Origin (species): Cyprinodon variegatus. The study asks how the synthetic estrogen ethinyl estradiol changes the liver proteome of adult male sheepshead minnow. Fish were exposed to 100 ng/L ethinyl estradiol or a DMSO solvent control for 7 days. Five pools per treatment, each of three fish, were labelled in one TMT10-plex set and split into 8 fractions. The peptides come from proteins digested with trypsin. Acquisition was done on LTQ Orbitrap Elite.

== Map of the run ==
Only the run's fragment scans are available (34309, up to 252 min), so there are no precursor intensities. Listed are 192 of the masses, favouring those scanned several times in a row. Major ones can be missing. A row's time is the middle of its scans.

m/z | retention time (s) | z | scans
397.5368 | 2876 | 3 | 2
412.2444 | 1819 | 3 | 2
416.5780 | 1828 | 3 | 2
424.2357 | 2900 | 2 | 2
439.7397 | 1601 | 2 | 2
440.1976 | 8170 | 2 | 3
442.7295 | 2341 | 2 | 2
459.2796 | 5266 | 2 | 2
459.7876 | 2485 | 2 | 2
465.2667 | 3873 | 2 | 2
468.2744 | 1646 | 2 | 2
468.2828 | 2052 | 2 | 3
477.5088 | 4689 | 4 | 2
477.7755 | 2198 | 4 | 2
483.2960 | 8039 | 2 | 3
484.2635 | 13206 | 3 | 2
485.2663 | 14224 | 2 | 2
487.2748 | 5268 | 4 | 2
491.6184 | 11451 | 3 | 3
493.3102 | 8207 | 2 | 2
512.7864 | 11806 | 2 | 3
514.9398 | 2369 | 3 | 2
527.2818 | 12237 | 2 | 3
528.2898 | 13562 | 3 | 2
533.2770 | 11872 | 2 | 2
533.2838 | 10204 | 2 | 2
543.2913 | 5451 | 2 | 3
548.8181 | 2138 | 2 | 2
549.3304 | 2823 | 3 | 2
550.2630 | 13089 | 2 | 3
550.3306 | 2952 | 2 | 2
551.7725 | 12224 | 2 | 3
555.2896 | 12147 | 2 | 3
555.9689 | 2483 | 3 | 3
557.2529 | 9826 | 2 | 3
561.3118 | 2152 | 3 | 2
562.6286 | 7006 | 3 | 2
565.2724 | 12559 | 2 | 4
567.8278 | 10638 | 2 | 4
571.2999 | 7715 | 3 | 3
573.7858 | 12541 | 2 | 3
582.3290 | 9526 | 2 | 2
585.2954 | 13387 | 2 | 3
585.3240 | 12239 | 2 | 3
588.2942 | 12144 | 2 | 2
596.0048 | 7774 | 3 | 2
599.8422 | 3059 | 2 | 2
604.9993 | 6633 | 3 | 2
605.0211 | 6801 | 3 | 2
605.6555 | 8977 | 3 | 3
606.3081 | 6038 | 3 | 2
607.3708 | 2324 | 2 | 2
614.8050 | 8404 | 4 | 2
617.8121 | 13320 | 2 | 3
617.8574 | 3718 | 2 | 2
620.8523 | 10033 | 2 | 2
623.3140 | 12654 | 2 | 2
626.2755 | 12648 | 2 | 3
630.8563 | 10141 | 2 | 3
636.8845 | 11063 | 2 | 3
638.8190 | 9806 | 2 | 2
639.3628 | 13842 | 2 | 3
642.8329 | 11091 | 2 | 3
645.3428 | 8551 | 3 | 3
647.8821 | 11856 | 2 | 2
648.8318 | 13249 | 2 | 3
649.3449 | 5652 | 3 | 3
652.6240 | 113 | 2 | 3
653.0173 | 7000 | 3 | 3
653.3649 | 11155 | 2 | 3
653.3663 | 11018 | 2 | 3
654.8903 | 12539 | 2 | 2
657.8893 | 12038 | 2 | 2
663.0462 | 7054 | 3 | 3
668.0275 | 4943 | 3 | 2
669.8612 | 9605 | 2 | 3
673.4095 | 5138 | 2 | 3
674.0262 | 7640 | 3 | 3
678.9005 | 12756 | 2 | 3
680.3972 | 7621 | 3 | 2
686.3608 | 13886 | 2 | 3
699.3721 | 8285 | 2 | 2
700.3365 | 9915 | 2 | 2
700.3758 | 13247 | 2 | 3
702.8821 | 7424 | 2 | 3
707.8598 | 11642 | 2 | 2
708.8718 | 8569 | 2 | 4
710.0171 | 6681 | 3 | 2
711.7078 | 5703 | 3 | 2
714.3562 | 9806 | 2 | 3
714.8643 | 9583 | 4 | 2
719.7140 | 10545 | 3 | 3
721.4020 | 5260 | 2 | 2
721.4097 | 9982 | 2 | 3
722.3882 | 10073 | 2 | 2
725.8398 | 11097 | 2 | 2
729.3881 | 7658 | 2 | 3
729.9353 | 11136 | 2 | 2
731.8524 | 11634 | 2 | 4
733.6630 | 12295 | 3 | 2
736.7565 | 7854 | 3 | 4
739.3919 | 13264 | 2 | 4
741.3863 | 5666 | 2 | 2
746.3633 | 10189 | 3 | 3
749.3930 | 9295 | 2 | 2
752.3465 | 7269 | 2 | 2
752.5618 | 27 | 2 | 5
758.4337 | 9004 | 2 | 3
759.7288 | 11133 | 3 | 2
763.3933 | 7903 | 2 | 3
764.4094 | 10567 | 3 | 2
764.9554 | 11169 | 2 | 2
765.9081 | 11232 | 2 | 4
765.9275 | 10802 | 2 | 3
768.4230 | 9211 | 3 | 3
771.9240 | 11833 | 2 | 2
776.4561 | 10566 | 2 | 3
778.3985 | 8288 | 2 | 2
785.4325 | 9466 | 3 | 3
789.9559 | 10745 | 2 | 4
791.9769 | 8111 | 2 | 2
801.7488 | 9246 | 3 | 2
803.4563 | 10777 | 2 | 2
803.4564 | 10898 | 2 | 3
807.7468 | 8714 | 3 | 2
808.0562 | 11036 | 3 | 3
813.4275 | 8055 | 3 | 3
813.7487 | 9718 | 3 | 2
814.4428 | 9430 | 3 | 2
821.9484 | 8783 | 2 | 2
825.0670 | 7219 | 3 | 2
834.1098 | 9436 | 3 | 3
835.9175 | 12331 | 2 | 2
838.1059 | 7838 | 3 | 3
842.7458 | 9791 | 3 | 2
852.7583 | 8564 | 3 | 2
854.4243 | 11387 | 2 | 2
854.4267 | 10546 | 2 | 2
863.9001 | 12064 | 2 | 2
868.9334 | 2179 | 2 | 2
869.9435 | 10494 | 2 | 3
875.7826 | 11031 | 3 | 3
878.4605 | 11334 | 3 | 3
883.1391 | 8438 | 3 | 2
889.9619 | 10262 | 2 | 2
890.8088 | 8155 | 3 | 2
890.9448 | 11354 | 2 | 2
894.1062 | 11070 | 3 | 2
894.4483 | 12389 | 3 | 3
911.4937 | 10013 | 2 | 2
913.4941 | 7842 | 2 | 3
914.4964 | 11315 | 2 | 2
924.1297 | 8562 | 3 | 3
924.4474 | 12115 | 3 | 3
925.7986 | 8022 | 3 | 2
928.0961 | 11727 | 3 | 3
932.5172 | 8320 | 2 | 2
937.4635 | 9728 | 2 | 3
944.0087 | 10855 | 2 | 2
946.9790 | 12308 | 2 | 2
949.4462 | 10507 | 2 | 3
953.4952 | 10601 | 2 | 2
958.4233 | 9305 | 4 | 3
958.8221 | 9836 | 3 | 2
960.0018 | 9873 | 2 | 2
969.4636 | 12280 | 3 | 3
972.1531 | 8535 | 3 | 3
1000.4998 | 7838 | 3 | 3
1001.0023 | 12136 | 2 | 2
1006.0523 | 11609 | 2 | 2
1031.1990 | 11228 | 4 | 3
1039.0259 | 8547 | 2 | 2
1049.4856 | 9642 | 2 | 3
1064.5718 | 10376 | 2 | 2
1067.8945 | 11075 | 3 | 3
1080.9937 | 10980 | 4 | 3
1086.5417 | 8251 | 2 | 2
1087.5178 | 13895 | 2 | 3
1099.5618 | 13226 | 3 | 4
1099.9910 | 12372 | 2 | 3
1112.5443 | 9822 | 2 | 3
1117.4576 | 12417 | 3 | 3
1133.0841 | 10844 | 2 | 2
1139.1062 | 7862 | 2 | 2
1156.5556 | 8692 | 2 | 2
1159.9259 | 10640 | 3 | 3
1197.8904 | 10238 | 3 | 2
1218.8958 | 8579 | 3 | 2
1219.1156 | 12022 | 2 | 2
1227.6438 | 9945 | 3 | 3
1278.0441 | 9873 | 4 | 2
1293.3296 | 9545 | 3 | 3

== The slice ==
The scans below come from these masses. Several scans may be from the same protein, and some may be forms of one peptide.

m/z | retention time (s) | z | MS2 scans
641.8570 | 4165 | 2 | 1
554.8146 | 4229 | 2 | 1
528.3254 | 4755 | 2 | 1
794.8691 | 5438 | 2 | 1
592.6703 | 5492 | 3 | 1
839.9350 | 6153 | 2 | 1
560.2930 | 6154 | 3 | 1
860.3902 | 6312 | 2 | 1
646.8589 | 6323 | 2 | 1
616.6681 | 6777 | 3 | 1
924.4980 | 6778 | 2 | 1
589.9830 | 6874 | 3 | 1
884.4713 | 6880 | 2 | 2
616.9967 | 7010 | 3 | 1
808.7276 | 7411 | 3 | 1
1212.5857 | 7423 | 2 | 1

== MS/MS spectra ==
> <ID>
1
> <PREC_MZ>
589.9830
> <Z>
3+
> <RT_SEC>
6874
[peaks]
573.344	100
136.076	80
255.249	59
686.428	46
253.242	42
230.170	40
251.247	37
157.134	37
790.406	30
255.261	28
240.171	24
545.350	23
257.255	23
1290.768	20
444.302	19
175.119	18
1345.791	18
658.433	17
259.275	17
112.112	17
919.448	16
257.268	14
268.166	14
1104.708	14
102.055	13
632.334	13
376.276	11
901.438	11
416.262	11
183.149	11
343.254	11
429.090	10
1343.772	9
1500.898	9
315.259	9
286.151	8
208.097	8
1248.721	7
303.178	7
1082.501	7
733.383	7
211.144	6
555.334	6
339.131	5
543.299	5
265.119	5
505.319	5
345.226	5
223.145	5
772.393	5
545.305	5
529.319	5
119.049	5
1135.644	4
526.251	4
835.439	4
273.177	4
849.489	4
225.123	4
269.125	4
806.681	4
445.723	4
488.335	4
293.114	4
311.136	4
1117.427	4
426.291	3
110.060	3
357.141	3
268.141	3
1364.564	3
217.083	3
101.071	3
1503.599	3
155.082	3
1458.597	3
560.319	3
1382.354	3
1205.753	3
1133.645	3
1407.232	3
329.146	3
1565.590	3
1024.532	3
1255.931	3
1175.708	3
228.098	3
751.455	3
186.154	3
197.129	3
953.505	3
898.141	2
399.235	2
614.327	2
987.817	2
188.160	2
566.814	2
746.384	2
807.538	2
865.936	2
Call: (+229.16)-ITEIYEGTSEIQR
Est. probability: 0.99
From: Short-chain specific acyl-CoA dehydrogenase, mitochondrial (A0A3Q2CNT5)
Fragment matches: immonium Q at 101.071, immonium E at 102.055, immonium Y at 136.076, y(1) at 175.119, cleaved tag at 230.170, y(2)-NH3 at 286.151, y(2) at 303.178, a(1) at 315.259, b(1) at 343.254, y(3)-NH3 at 399.235, y(3) at 416.262, b(2)-H2O at 426.291, b(2) at 444.302, y(4) at 545.305, a(3) at 545.350, b(3)-H2O at 555.334, b(3) at 573.344, y(5)-H2O at 614.327, y(5) at 632.334, a(4) at 658.433, b(4) at 686.428, y(6) at 733.383, y(7)-H2O at 772.393, y(7) at 790.406, b(5) at 849.489, y(8)-H2O at 901.438, y(8) at 919.448, y(9) at 1082.501

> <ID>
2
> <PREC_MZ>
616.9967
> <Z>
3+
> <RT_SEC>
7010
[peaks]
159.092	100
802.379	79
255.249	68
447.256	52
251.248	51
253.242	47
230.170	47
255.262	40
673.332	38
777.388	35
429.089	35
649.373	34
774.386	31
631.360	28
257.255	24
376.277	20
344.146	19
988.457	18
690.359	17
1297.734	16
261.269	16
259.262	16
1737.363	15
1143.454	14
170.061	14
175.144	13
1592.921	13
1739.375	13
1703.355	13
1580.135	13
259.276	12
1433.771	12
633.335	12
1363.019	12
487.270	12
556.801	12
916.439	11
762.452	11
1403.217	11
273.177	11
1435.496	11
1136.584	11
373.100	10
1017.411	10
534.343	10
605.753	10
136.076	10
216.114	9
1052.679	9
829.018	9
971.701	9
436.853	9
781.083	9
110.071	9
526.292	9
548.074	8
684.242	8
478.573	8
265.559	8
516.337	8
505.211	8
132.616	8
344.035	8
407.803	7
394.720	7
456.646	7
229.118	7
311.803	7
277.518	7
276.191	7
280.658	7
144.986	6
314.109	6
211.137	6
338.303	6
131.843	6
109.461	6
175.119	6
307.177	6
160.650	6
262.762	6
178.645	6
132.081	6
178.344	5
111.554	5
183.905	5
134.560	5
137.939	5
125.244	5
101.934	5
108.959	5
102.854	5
Call: (+229.16)-QEGEEWVLN(+0.98)GTK(+229.16)
Est. probability: 0.90
From: Short-chain specific acyl-CoA dehydrogenase, mitochondrial (A0A3Q2CNT5)
Fragment matches: immonium W at 159.092, cleaved tag at 230.170, y(1) at 376.277, b(2) at 487.270, y(3)-H2O at 516.337, b(3)-H2O at 526.292, y(3) at 534.343, y(4)-H2O at 631.360, y(4) at 649.373, b(4) at 673.332, y(5) at 762.452, a(5) at 774.386, b(5) at 802.379, b(6) at 988.457

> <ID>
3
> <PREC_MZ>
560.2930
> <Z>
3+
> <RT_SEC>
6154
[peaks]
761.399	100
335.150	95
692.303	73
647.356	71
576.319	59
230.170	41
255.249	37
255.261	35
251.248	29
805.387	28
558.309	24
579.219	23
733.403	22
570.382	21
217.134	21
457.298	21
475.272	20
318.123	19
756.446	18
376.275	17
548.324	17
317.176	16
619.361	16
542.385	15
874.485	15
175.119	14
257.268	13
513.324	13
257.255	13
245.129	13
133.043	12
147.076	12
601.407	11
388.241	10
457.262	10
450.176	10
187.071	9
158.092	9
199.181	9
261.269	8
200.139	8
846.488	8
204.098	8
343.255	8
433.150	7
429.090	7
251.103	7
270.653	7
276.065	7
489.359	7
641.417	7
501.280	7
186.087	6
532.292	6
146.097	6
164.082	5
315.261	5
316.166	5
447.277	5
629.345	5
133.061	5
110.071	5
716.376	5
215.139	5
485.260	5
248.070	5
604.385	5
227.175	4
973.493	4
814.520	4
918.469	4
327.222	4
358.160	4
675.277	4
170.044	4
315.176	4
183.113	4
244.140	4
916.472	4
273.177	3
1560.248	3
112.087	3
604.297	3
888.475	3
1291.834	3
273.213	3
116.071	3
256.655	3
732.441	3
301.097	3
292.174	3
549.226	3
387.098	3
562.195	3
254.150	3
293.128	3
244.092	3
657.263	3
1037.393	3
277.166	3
Call: (+229.16)-ASSTANLILEDC(+57.02)R
Est. probability: 0.99
From: Short-chain specific acyl-CoA dehydrogenase, mitochondrial (A0A3Q2CNT5)
Fragment matches: immonium R-NH3 at 112.087, immonium C(cam) at 133.043, y(1)-NH3 at 158.092, y(1) at 175.119, int(AN) at 186.087, int(LI-CO) at 199.181, int(LI) at 227.175, cleaved tag at 230.170, int(DC(+57.02)-CO) at 248.070, a(1) at 273.213, int(DC(+57.02)) at 276.065, y(2)-NH3 at 318.123, y(2) at 335.150, int(LED) at 358.160, b(2) at 388.241, y(3)-NH3 at 433.150, a(3) at 447.277, y(3) at 450.176, b(3)-H2O at 457.262, b(3) at 475.272, a(4) at 548.324, b(4)-H2O at 558.309, y(4)-NH3 at 562.195, b(4) at 576.319, y(4) at 579.219, a(5) at 619.361, b(5)-H2O at 629.345, b(5) at 647.356, y(5)-NH3 at 675.277, y(5) at 692.303, a(6) at 733.403, b(6) at 761.399, y(6) at 805.387, a(7) at 846.488, b(7) at 874.485, y(7) at 918.469

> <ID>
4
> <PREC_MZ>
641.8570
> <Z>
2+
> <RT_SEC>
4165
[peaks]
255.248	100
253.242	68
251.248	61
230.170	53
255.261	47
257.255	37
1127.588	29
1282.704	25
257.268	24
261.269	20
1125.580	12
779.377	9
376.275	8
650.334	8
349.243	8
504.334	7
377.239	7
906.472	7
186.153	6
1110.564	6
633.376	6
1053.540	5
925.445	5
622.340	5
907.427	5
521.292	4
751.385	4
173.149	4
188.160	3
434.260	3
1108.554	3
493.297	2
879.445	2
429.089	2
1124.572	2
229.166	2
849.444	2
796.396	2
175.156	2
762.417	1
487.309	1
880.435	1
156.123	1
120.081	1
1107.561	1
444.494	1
Call: (+229.16)-FGSEEQK(+229.16)
Est. probability: 0.90
From: Short-chain specific acyl-CoA dehydrogenase, mitochondrial (A0A3Q2CNT5)
Fragment matches: immonium F at 120.081, cleaved tag at 230.170, a(1) at 349.243, y(1) at 376.275, b(1) at 377.239, b(2) at 434.260, y(2)-NH3 at 487.309, a(3) at 493.297, y(2) at 504.334, b(3) at 521.292, a(4) at 622.340, y(3) at 633.376, b(4) at 650.334, a(5) at 751.385, y(4) at 762.417, b(5) at 779.377, y(5) at 849.444, a(6) at 879.445, y(6) at 906.472, b(6) at 907.427, parent at 1282.704

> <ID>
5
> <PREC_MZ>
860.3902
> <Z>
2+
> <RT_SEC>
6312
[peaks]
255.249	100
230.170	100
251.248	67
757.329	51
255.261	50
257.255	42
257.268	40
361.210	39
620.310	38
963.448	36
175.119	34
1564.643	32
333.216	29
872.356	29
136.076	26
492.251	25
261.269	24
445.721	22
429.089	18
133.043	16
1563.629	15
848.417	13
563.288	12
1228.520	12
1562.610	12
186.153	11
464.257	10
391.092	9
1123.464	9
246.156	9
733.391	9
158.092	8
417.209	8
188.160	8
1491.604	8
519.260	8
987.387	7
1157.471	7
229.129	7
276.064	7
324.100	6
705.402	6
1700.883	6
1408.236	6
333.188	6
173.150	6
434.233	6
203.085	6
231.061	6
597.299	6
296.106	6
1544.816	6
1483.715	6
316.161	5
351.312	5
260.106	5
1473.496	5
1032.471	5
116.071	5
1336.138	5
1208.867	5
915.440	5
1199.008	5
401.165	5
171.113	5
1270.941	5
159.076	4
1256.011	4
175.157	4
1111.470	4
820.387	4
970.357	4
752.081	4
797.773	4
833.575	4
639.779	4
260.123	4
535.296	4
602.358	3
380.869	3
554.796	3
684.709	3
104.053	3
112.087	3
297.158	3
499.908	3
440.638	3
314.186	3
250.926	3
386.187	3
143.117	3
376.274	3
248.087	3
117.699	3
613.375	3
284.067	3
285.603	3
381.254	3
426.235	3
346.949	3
Call: (+229.16)-MMAGIDDC(+57.02)YTSAR
Est. probability: 0.99
From: Small ribosomal subunit protein uS5 (A0A3Q2G9R7)
Fragment matches: immonium M at 104.053, immonium R-NH3 at 112.087, immonium C(cam) at 133.043, immonium Y at 136.076, y(1)-NH3 at 158.092, y(1) at 175.119, y(2)-NH3 at 229.129, cleaved tag at 230.170, y(2) at 246.156, int(MAG) at 260.106, int(TSA) at 260.123, y(3)-NH3 at 316.161, y(3) at 333.188, a(1) at 333.216, b(1) at 361.210, int(DDC(+57.02)) at 391.092, int(GIDD) at 401.165, y(4)-NH3 at 417.209, y(4) at 434.233, a(2) at 464.257, b(2) at 492.251, a(3) at 535.296, b(3) at 563.288, y(5) at 597.299, b(4) at 620.310, a(5) at 705.402, b(5) at 733.391, y(6) at 757.329, b(6) at 848.417, y(7) at 872.356, b(7) at 963.448, y(8)-NH3 at 970.357, y(8) at 987.387, y(11) at 1228.520

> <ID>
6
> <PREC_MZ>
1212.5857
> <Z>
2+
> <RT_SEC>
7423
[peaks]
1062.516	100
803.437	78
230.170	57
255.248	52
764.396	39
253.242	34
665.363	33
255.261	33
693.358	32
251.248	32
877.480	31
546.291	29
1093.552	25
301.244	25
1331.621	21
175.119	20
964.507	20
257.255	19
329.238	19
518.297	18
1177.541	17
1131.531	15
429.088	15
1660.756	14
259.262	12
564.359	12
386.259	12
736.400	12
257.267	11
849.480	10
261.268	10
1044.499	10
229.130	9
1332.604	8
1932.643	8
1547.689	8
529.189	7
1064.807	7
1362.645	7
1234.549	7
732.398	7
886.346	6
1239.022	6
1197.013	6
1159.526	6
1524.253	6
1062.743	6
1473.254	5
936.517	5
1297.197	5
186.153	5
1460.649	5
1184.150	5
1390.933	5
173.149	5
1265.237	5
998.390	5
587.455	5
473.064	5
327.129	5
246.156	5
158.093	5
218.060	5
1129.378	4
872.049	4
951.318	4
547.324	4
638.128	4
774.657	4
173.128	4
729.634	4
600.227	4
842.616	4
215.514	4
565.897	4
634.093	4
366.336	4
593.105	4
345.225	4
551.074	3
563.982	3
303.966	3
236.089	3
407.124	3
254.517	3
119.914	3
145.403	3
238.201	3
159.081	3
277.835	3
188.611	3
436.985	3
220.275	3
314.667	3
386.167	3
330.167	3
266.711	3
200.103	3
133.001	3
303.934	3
Call: (+229.16)-VGC(+57.02)FALSEPGN(+0.98)GSDAGAASTVAR
Est. probability: 0.99
From: Short-chain specific acyl-CoA dehydrogenase, mitochondrial (A0A3Q2CNT5)
Fragment matches: y(1)-NH3 at 158.093, y(1) at 175.119, int(AGA) at 200.103, int(GC(+57.02)) at 218.060, y(2)-NH3 at 229.130, cleaved tag at 230.170, y(2) at 246.156, a(1) at 301.244, int(PGN(+0.98)G) at 327.129, b(1) at 329.238, int(LSE) at 330.167, y(3) at 345.225, b(2) at 386.259, a(3) at 518.297, int(PGN(+0.98)GSD) at 529.189, b(3) at 546.291, a(4) at 665.363, b(4) at 693.358, y(8) at 732.398, a(5) at 736.400, b(5) at 764.396, y(9) at 803.437, a(6) at 849.480, b(6) at 877.480, a(7) at 936.517, b(7) at 964.507, y(12)-H2O at 1044.499, y(12) at 1062.516, b(8) at 1093.552, y(13)-H2O at 1159.526, y(13) at 1177.541, y(15) at 1331.621, b(11) at 1362.645, y(16) at 1460.649, y(17) at 1547.689

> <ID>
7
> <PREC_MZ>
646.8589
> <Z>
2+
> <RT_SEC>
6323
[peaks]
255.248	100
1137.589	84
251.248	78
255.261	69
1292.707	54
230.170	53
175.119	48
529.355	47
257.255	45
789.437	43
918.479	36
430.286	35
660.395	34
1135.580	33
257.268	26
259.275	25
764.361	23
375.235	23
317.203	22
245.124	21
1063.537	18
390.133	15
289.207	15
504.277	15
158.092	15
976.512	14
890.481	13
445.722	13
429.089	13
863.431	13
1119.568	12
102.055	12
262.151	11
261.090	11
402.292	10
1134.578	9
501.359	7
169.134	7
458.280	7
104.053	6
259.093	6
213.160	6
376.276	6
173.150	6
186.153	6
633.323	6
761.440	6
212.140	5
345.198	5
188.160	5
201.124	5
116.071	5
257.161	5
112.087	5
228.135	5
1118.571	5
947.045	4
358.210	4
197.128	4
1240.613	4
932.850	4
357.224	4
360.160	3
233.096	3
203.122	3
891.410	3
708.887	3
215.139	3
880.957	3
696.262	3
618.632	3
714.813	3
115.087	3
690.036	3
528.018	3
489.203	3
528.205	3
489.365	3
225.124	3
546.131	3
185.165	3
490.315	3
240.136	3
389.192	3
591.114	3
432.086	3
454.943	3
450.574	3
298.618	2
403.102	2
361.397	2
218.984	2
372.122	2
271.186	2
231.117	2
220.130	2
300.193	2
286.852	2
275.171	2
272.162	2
Call: (+229.16)-SLVMEEISR
Est. probability: 0.99
From: Short-chain specific acyl-CoA dehydrogenase, mitochondrial (A0A3Q2CNT5)
Fragment matches: immonium E at 102.055, immonium M at 104.053, immonium R-NH3 at 112.087, y(1)-NH3 at 158.092, y(1) at 175.119, cleaved tag at 230.170, y(2)-NH3 at 245.124, y(2) at 262.151, a(1) at 289.207, b(1) at 317.203, y(3)-H2O at 357.224, y(3)-NH3 at 358.210, int(VME) at 360.160, int(MEE-H2O) at 372.122, y(3) at 375.235, int(MEE) at 390.133, a(2) at 402.292, b(2) at 430.286, int(VMEE) at 489.203, a(3) at 501.359, y(4) at 504.277, b(3) at 529.355, y(5) at 633.323, b(4) at 660.395, a(5) at 761.440, y(6) at 764.361, b(5) at 789.437, y(7) at 863.431, a(6) at 890.481, b(6) at 918.479, y(8) at 976.512, parent at 1292.707

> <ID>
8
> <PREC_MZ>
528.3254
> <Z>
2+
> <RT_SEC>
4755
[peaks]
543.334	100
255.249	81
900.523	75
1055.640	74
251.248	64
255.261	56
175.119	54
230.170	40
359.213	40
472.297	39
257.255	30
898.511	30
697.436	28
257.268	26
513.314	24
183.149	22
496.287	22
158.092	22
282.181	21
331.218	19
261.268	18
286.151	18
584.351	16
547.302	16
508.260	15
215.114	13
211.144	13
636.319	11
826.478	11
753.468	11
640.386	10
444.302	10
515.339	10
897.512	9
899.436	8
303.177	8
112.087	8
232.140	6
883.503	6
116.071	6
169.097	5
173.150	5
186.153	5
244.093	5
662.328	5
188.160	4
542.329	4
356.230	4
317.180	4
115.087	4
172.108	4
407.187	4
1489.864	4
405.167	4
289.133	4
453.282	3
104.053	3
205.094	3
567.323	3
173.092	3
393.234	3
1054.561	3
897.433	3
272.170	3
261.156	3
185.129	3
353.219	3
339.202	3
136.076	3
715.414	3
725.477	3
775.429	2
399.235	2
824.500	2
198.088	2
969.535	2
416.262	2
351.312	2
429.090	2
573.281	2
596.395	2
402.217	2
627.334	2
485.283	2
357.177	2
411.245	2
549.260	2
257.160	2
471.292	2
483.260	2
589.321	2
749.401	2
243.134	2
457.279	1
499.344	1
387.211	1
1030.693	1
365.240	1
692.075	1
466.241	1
Call: (+229.16)-ELAPIAGR
Est. probability: 0.99
From: Short-chain specific acyl-CoA dehydrogenase, mitochondrial (A0A3Q2CNT5)
Fragment matches: immonium R-NH3 at 112.087, y(1)-NH3 at 158.092, y(1) at 175.119, y(2)-NH3 at 215.114, cleaved tag at 230.170, y(2) at 232.140, y(5) 2+ at 257.160, int(LAP) at 282.181, y(3)-NH3 at 286.151, y(3) at 303.177, a(1) at 331.218, int(PIAG) at 339.202, int(APIA) at 353.219, b(1) at 359.213, y(4)-NH3 at 399.235, y(4) at 416.262, a(2) at 444.302, b(2) at 472.297, y(5)-NH3 at 496.287, y(5) at 513.314, a(3) at 515.339, b(3) at 543.334, y(6)-NH3 at 567.323, y(6) at 584.351, b(4) at 640.386, y(7) at 697.436, a(5) at 725.477, b(5) at 753.468, b(6) at 824.500, parent at 1055.640

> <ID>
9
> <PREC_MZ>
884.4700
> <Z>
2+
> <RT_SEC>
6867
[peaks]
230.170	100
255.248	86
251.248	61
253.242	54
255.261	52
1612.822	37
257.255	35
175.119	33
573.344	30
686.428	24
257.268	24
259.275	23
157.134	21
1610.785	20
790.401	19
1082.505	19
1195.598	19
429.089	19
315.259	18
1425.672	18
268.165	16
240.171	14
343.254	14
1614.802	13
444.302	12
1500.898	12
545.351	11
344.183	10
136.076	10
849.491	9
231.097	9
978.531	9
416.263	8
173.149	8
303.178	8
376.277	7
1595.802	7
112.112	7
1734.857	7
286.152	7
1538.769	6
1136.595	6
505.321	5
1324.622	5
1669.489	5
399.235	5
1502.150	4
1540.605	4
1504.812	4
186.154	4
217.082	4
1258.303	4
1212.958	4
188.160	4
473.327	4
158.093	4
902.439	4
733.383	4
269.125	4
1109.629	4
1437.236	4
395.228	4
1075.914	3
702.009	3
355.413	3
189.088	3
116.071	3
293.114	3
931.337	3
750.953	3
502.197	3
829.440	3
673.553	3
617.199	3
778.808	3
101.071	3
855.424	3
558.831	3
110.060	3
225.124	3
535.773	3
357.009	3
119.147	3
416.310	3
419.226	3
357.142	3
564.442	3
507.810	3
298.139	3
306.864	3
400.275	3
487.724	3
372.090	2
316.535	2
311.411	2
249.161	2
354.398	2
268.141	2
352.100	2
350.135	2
Same neutral mass as scan 1, at another charge and at about the same time. The peaks in common include scan 1's b(4), b(5), y(1), y(2), y(3), y(6), y(7) and y(9).
Call: (+229.16)-ITEIYEGTSEIQR
Est. probability: 0.99
From: Short-chain specific acyl-CoA dehydrogenase, mitochondrial (A0A3Q2CNT5)
Fragment matches: immonium Q at 101.071, immonium Y at 136.076, y(1)-NH3 at 158.093, y(1) at 175.119, cleaved tag at 230.170, y(2)-NH3 at 286.152, y(2) at 303.178, a(1) at 315.259, b(1) at 343.254, int(TEI) at 344.183, int(YEG) at 350.135, y(3)-NH3 at 399.235, y(3) at 416.263, a(2) at 416.310, b(2) at 444.302, a(3) at 545.351, b(3) at 573.344, b(4) at 686.428, y(6) at 733.383, y(7) at 790.401, b(5) at 849.491, b(6) at 978.531, y(9) at 1082.505, b(8) at 1136.595, y(10) at 1195.598, y(11) at 1324.622, y(12) at 1425.672

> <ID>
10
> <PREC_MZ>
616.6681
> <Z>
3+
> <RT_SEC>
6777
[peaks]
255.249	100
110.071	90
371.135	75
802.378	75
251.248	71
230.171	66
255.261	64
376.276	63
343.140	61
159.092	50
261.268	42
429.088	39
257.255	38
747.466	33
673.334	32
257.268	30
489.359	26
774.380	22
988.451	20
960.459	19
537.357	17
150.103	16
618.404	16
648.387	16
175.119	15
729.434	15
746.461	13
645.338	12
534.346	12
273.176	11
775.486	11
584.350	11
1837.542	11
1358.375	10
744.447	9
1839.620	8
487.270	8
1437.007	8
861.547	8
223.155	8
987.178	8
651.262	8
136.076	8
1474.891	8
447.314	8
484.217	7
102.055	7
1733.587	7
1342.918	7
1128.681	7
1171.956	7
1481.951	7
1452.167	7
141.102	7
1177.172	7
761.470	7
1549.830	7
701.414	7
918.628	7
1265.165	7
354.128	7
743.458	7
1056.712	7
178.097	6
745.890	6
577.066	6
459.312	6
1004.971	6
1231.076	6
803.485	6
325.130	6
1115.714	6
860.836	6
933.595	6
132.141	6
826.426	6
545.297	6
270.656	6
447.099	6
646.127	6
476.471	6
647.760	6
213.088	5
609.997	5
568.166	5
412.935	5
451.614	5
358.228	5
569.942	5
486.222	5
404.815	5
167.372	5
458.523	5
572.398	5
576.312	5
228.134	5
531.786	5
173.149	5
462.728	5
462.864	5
Relative to scan 2, the neutral mass is about 0.99 Da lighter. The peaks in common include scan 2's b(2), b(4), b(5), b(6), y(1) and y(3). Moved by the same mass: that scan's y(4) to 648.387, y(5) to 761.470.
Call: (+229.16)-QEGEEWVLNGTK(+229.16)
Est. probability: 0.99
From: Short-chain specific acyl-CoA dehydrogenase, mitochondrial (A0A3Q2CNT5)
Fragment matches: immonium E at 102.055, immonium W at 159.092, cleaved tag at 230.171, b(1) at 358.228, y(1) at 376.276, y(2)-H2O at 459.312, b(2) at 487.270, y(3) at 534.346, a(4) at 645.338, y(4) at 648.387, b(4) at 673.334, y(5)-H2O at 743.458, y(5)-NH3 at 744.447, y(11) 2+ at 745.890, y(5) at 761.470, a(5) at 774.380, b(5) at 802.378, a(6) at 960.459, b(6) at 988.451

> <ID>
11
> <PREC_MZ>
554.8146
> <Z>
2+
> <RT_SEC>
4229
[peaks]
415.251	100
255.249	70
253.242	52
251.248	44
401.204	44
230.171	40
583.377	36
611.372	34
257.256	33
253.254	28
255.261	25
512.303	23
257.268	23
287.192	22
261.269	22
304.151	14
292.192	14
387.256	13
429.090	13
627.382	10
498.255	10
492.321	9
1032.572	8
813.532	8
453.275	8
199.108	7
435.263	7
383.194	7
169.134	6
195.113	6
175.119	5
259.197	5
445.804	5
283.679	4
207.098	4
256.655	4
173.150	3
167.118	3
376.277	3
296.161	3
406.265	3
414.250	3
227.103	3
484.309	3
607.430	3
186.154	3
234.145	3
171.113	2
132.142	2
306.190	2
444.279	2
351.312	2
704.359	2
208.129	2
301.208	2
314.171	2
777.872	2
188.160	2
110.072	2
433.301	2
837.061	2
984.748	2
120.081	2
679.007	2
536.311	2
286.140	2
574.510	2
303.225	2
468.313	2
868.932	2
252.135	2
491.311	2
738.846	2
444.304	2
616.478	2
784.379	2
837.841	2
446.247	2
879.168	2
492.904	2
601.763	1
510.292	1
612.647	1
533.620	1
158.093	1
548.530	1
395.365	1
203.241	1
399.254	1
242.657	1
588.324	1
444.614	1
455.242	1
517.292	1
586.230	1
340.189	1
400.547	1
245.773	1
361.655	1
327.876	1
Call: (+229.16)-GQPVPPPTS
Est. probability: 0.99
From: Small ribosomal subunit protein uS5 (A0A3Q2G9R7)
Fragment matches: y(2) at 207.098, cleaved tag at 230.171, a(1) at 259.197, y(3)-H2O at 286.140, b(1) at 287.192, int(PPT) at 296.161, y(3) at 304.151, y(4)-H2O at 383.194, a(2) at 387.256, y(4) at 401.204, b(2) at 415.251, a(3) at 484.309, y(5) at 498.255, b(3) at 512.303, a(4) at 583.377, b(4) at 611.372

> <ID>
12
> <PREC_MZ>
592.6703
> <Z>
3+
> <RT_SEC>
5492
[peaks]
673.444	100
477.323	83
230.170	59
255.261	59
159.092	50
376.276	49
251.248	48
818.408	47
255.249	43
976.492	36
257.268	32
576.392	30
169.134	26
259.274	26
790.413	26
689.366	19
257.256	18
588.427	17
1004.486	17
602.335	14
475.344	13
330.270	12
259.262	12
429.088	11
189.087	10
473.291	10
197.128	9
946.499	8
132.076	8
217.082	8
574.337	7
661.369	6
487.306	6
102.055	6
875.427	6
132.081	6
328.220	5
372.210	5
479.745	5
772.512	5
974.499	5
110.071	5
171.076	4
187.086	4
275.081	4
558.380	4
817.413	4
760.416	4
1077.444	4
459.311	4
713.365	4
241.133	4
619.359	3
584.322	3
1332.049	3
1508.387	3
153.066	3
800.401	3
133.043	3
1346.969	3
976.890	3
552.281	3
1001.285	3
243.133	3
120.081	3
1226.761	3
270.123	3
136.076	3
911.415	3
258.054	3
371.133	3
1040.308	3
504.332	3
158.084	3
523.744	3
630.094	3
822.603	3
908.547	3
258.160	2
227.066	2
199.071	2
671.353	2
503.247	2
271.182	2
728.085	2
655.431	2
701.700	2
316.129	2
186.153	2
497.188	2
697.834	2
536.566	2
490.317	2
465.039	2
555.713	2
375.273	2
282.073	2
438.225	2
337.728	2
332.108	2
Call: SEDK(+229.16)EWVPVTK(+229.16)
Est. probability: 0.99
From: Small ribosomal subunit protein uS5 (A0A3Q2G9R7)
Fragment matches: immonium E at 102.055, immonium W at 159.092, a(2) at 189.087, b(2)-H2O at 199.071, b(2) at 217.082, cleaved tag at 230.170, y(4)-H2O 2+ at 328.220, b(3) at 332.108, y(1) at 376.276, y(2)-H2O at 459.311, y(2) at 477.323, b(7) 2+ at 552.281, y(3)-H2O at 558.380, y(3) at 576.392, int(EDK(+229.16)-H2O) at 584.322, int(EDK(+229.16)) at 602.335, y(4)-H2O at 655.431, a(4) at 661.369, b(4)-H2O at 671.353, y(4) at 673.444, b(4) at 689.366, y(5) at 772.512, a(5) at 790.413, b(5)-H2O at 800.401, b(5) at 818.408, a(6) at 976.492, b(6) at 1004.486

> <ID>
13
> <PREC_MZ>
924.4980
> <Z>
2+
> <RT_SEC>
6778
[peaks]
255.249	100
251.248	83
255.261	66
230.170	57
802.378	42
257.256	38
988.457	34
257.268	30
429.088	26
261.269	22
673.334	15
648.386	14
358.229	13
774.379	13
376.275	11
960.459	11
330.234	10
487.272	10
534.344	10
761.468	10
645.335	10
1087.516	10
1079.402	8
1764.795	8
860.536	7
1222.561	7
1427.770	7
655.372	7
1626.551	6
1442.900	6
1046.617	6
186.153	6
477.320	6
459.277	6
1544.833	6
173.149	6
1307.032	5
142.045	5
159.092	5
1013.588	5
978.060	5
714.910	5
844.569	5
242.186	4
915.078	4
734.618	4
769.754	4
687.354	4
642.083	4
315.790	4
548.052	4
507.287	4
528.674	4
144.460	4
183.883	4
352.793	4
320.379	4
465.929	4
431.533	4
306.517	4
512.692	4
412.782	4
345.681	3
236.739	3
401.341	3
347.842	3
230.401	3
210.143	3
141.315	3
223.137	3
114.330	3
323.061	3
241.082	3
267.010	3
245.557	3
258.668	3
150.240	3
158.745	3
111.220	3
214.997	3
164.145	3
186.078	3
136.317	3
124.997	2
Same neutral mass as scan 10, at another charge and at about the same time. The peaks in common include that scan's b(2), b(4), b(5), b(6), y(1), y(3), y(4) and y(5).
Call: (+229.16)-QEGEEWVLNGTK(+229.16)
Est. probability: 0.99
From: Short-chain specific acyl-CoA dehydrogenase, mitochondrial (A0A3Q2CNT5)
Fragment matches: immonium W at 159.092, cleaved tag at 230.170, a(1) at 330.234, b(1) at 358.229, y(1) at 376.275, a(2) at 459.277, y(2) at 477.320, b(2) at 487.272, y(3) at 534.344, a(4) at 645.335, y(4) at 648.386, b(4) at 673.334, y(5) at 761.468, a(5) at 774.379, b(5) at 802.378, y(6) at 860.536, a(6) at 960.459, b(6) at 988.457, y(7) at 1046.617, b(7) at 1087.516

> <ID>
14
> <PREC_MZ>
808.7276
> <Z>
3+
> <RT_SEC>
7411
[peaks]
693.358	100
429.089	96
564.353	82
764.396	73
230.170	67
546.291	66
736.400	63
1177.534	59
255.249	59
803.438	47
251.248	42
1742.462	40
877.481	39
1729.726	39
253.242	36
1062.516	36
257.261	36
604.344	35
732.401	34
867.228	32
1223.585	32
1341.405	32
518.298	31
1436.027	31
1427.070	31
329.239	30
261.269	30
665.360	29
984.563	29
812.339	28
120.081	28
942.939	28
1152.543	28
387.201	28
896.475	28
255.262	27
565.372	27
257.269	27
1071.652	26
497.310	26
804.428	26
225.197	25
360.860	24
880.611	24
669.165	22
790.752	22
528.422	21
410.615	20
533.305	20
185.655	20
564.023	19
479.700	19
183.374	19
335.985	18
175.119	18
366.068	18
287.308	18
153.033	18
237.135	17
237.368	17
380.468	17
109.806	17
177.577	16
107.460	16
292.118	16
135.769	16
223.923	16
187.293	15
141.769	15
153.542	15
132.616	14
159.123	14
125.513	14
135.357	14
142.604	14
The same neutral mass as scan 6, at another charge and at about the same time. Recurring here: that scan's b(4), b(5), b(6), y(1), y(8), y(9), y(12) and y(13).
Call: (+229.16)-VGC(+57.02)FALSEPGN(+0.98)GSDAGAASTVAR
Est. probability: 0.90
From: Short-chain specific acyl-CoA dehydrogenase, mitochondrial (A0A3Q2CNT5)
Fragment matches: immonium F at 120.081, y(1) at 175.119, cleaved tag at 230.170, b(1) at 329.239, a(3) at 518.298, y(5) at 533.305, b(3) at 546.291, y(6) at 604.344, a(4) at 665.360, b(4) at 693.358, y(8) at 732.401, a(5) at 736.400, b(5) at 764.396, y(9) at 803.438, b(6) at 877.481, y(12) at 1062.516, y(13) at 1177.534

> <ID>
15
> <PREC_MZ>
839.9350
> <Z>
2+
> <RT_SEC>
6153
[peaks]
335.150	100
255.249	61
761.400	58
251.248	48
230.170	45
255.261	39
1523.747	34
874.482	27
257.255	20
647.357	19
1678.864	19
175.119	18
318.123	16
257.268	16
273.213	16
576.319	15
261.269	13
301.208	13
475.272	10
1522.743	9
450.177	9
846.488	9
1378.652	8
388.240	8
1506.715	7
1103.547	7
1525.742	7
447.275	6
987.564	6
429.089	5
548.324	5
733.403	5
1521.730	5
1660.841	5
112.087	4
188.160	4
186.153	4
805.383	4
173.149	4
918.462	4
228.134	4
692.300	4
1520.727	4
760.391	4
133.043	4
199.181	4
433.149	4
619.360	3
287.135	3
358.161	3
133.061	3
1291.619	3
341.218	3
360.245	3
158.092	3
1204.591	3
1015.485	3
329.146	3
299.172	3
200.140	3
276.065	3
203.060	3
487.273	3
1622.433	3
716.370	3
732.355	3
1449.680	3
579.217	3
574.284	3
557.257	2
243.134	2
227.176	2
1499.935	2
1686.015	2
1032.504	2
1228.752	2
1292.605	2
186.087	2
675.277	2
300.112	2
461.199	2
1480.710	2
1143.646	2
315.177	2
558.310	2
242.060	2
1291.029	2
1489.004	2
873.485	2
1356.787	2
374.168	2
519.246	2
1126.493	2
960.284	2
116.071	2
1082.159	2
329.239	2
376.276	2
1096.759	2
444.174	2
Same neutral mass as scan 3, in a different charge state and at about the same time. The peaks in common include scan 3's b(7), y(1), y(2), y(3), y(4), y(5), y(6) and y(7).
Call: (+229.16)-ASSTANLILEDC(+57.02)R
Est. probability: 0.99
From: Short-chain specific acyl-CoA dehydrogenase, mitochondrial (A0A3Q2CNT5)
Fragment matches: immonium R-NH3 at 112.087, immonium C(cam) at 133.043, y(1)-NH3 at 158.092, y(1) at 175.119, int(AN) at 186.087, int(LI-CO) at 199.181, int(NL-CO) at 200.140, int(LI) at 227.176, int(NL) at 228.134, cleaved tag at 230.170, int(LE) at 243.134, a(1) at 273.213, int(DC(+57.02)) at 276.065, int(TAN) at 287.135, int(ANL) at 299.172, b(1) at 301.208, y(2)-NH3 at 318.123, y(2) at 335.150, int(NLI) at 341.218, int(LED) at 358.161, a(2) at 360.245, int(STAN) at 374.168, b(2) at 388.240, y(3)-NH3 at 433.149, a(3) at 447.275, y(3) at 450.177, b(3) at 475.272, a(4) at 548.324, b(4)-H2O at 558.310, b(4) at 576.319, y(4) at 579.217, a(5) at 619.360, b(5) at 647.357, y(5)-NH3 at 675.277, y(5) at 692.300, a(6) at 733.403, b(6) at 761.400, y(6) at 805.383, a(7) at 846.488, b(7) at 874.482, y(7) at 918.462, b(8) at 987.564, y(8)-NH3 at 1015.485, y(8) at 1032.504, y(9) at 1103.547, y(10) at 1204.591, y(11) at 1291.619, y(12) at 1378.652, parent at 1678.864

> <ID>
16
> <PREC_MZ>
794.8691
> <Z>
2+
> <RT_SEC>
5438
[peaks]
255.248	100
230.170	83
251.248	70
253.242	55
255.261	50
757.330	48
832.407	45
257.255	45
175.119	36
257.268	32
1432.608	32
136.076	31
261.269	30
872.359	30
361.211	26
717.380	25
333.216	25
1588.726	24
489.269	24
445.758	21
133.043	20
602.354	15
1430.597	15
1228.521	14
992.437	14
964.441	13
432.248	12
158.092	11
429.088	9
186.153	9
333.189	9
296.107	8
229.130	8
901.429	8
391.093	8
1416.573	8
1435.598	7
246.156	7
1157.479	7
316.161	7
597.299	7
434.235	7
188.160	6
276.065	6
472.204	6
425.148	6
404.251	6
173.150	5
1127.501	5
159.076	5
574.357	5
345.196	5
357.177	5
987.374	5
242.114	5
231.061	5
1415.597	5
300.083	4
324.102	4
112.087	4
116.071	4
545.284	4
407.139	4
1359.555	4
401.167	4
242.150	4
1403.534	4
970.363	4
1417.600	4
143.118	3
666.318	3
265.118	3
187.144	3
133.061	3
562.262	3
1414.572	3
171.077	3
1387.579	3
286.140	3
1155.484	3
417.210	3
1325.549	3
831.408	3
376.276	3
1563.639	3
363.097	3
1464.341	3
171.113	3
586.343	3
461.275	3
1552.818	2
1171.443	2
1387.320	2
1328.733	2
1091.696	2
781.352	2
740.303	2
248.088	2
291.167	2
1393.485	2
Relative to scan 5, the neutral mass is about 131.04 Da lighter. The peaks in common include scan 5's y(1), y(2), y(3), y(4), y(5), y(6), y(7) and y(11). Moved by the same mass: that scan's b(3) to 432.248 (b(2) here), b(4) to 489.269 (b(3) here), b(5) to 602.354 (b(4) here), b(6) to 717.380 (b(5) here), b(7) to 832.407 (b(6) here).
Call: (+229.16)-MAGIDDC(+57.02)YTSAR
Est. probability: 0.99
From: Small ribosomal subunit protein uS5 (A0A3Q2G9R7)
Fragment matches: immonium R-NH3 at 112.087, immonium C(cam) at 133.043, immonium Y at 136.076, y(1)-NH3 at 158.092, y(1) at 175.119, y(2)-NH3 at 229.130, cleaved tag at 230.170, int(AGI) at 242.150, y(2) at 246.156, int(GID) at 286.140, y(3)-NH3 at 316.161, y(3) at 333.189, a(1) at 333.216, int(AGID) at 357.177, b(1) at 361.211, int(DDC(+57.02)) at 391.093, int(GIDD) at 401.167, a(2) at 404.251, int(C(+57.02)YT-H2O) at 407.139, y(4)-NH3 at 417.210, int(C(+57.02)YT) at 425.148, b(2) at 432.248, y(4) at 434.235, a(3) at 461.275, b(3) at 489.269, a(4) at 574.357, y(5) at 597.299, b(4) at 602.354, b(5) at 717.380, y(6)-NH3 at 740.303, y(6) at 757.330, b(6) at 832.407, y(7) at 872.359, a(7) at 964.441, y(8)-NH3 at 970.363, b(7) at 992.437, y(10) at 1157.479, y(11) at 1228.521, parent at 1588.726

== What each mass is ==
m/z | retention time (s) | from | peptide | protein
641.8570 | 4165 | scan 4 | (+229.16)-FGSEEQK(+229.16) | Short-chain specific acyl-CoA dehydrogenase, mitochondrial (A0A3Q2CNT5)
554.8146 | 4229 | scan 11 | (+229.16)-GQPVPPPTS | Small ribosomal subunit protein uS5 (A0A3Q2G9R7)
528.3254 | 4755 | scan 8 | (+229.16)-ELAPIAGR | Short-chain specific acyl-CoA dehydrogenase, mitochondrial (A0A3Q2CNT5)
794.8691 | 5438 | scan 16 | (+229.16)-MAGIDDC(+57.02)YTSAR | Small ribosomal subunit protein uS5 (A0A3Q2G9R7)
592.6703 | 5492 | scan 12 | SEDK(+229.16)EWVPVTK(+229.16) | Small ribosomal subunit protein uS5 (A0A3Q2G9R7)
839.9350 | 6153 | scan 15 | (+229.16)-ASSTANLILEDC(+57.02)R | Short-chain specific acyl-CoA dehydrogenase, mitochondrial (A0A3Q2CNT5)
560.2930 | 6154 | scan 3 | (+229.16)-ASSTANLILEDC(+57.02)R | Short-chain specific acyl-CoA dehydrogenase, mitochondrial (A0A3Q2CNT5)
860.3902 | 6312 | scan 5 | (+229.16)-MMAGIDDC(+57.02)YTSAR | Small ribosomal subunit protein uS5 (A0A3Q2G9R7)
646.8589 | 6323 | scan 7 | (+229.16)-SLVMEEISR | Short-chain specific acyl-CoA dehydrogenase, mitochondrial (A0A3Q2CNT5)
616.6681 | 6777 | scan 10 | (+229.16)-QEGEEWVLNGTK(+229.16) | Short-chain specific acyl-CoA dehydrogenase, mitochondrial (A0A3Q2CNT5)
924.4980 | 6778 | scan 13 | (+229.16)-QEGEEWVLNGTK(+229.16) | Short-chain specific acyl-CoA dehydrogenase, mitochondrial (A0A3Q2CNT5)
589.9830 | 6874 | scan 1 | (+229.16)-ITEIYEGTSEIQR | Short-chain specific acyl-CoA dehydrogenase, mitochondrial (A0A3Q2CNT5)
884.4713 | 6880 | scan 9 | (+229.16)-ITEIYEGTSEIQR | Short-chain specific acyl-CoA dehydrogenase, mitochondrial (A0A3Q2CNT5)
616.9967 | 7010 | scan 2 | (+229.16)-QEGEEWVLN(+0.98)GTK(+229.16) | Short-chain specific acyl-CoA dehydrogenase, mitochondrial (A0A3Q2CNT5)
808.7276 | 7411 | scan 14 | (+229.16)-VGC(+57.02)FALSEPGN(+0.98)GSDAGAASTVAR | Short-chain specific acyl-CoA dehydrogenase, mitochondrial (A0A3Q2CNT5)
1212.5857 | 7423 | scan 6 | (+229.16)-VGC(+57.02)FALSEPGN(+0.98)GSDAGAASTVAR | Short-chain specific acyl-CoA dehydrogenase, mitochondrial (A0A3Q2CNT5)

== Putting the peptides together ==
- Scans 1, 2, 3, 4, 6, 7, 8, 9, 10, 13, 14 and 15: 7 peptides of Short-chain specific acyl-CoA dehydrogenase, mitochondrial (A0A3Q2CNT5). These scans cover residues 51-58, 98-106, 129-135, 148-182, 234-246 and 386-398 of its 411 residues.
- Scans 5, 11, 12 and 16: 4 peptides of Small ribosomal subunit protein uS5 (A0A3Q2G9R7). These scans cover residues 252-262, 412-424 and 482-490 of its 490 residues.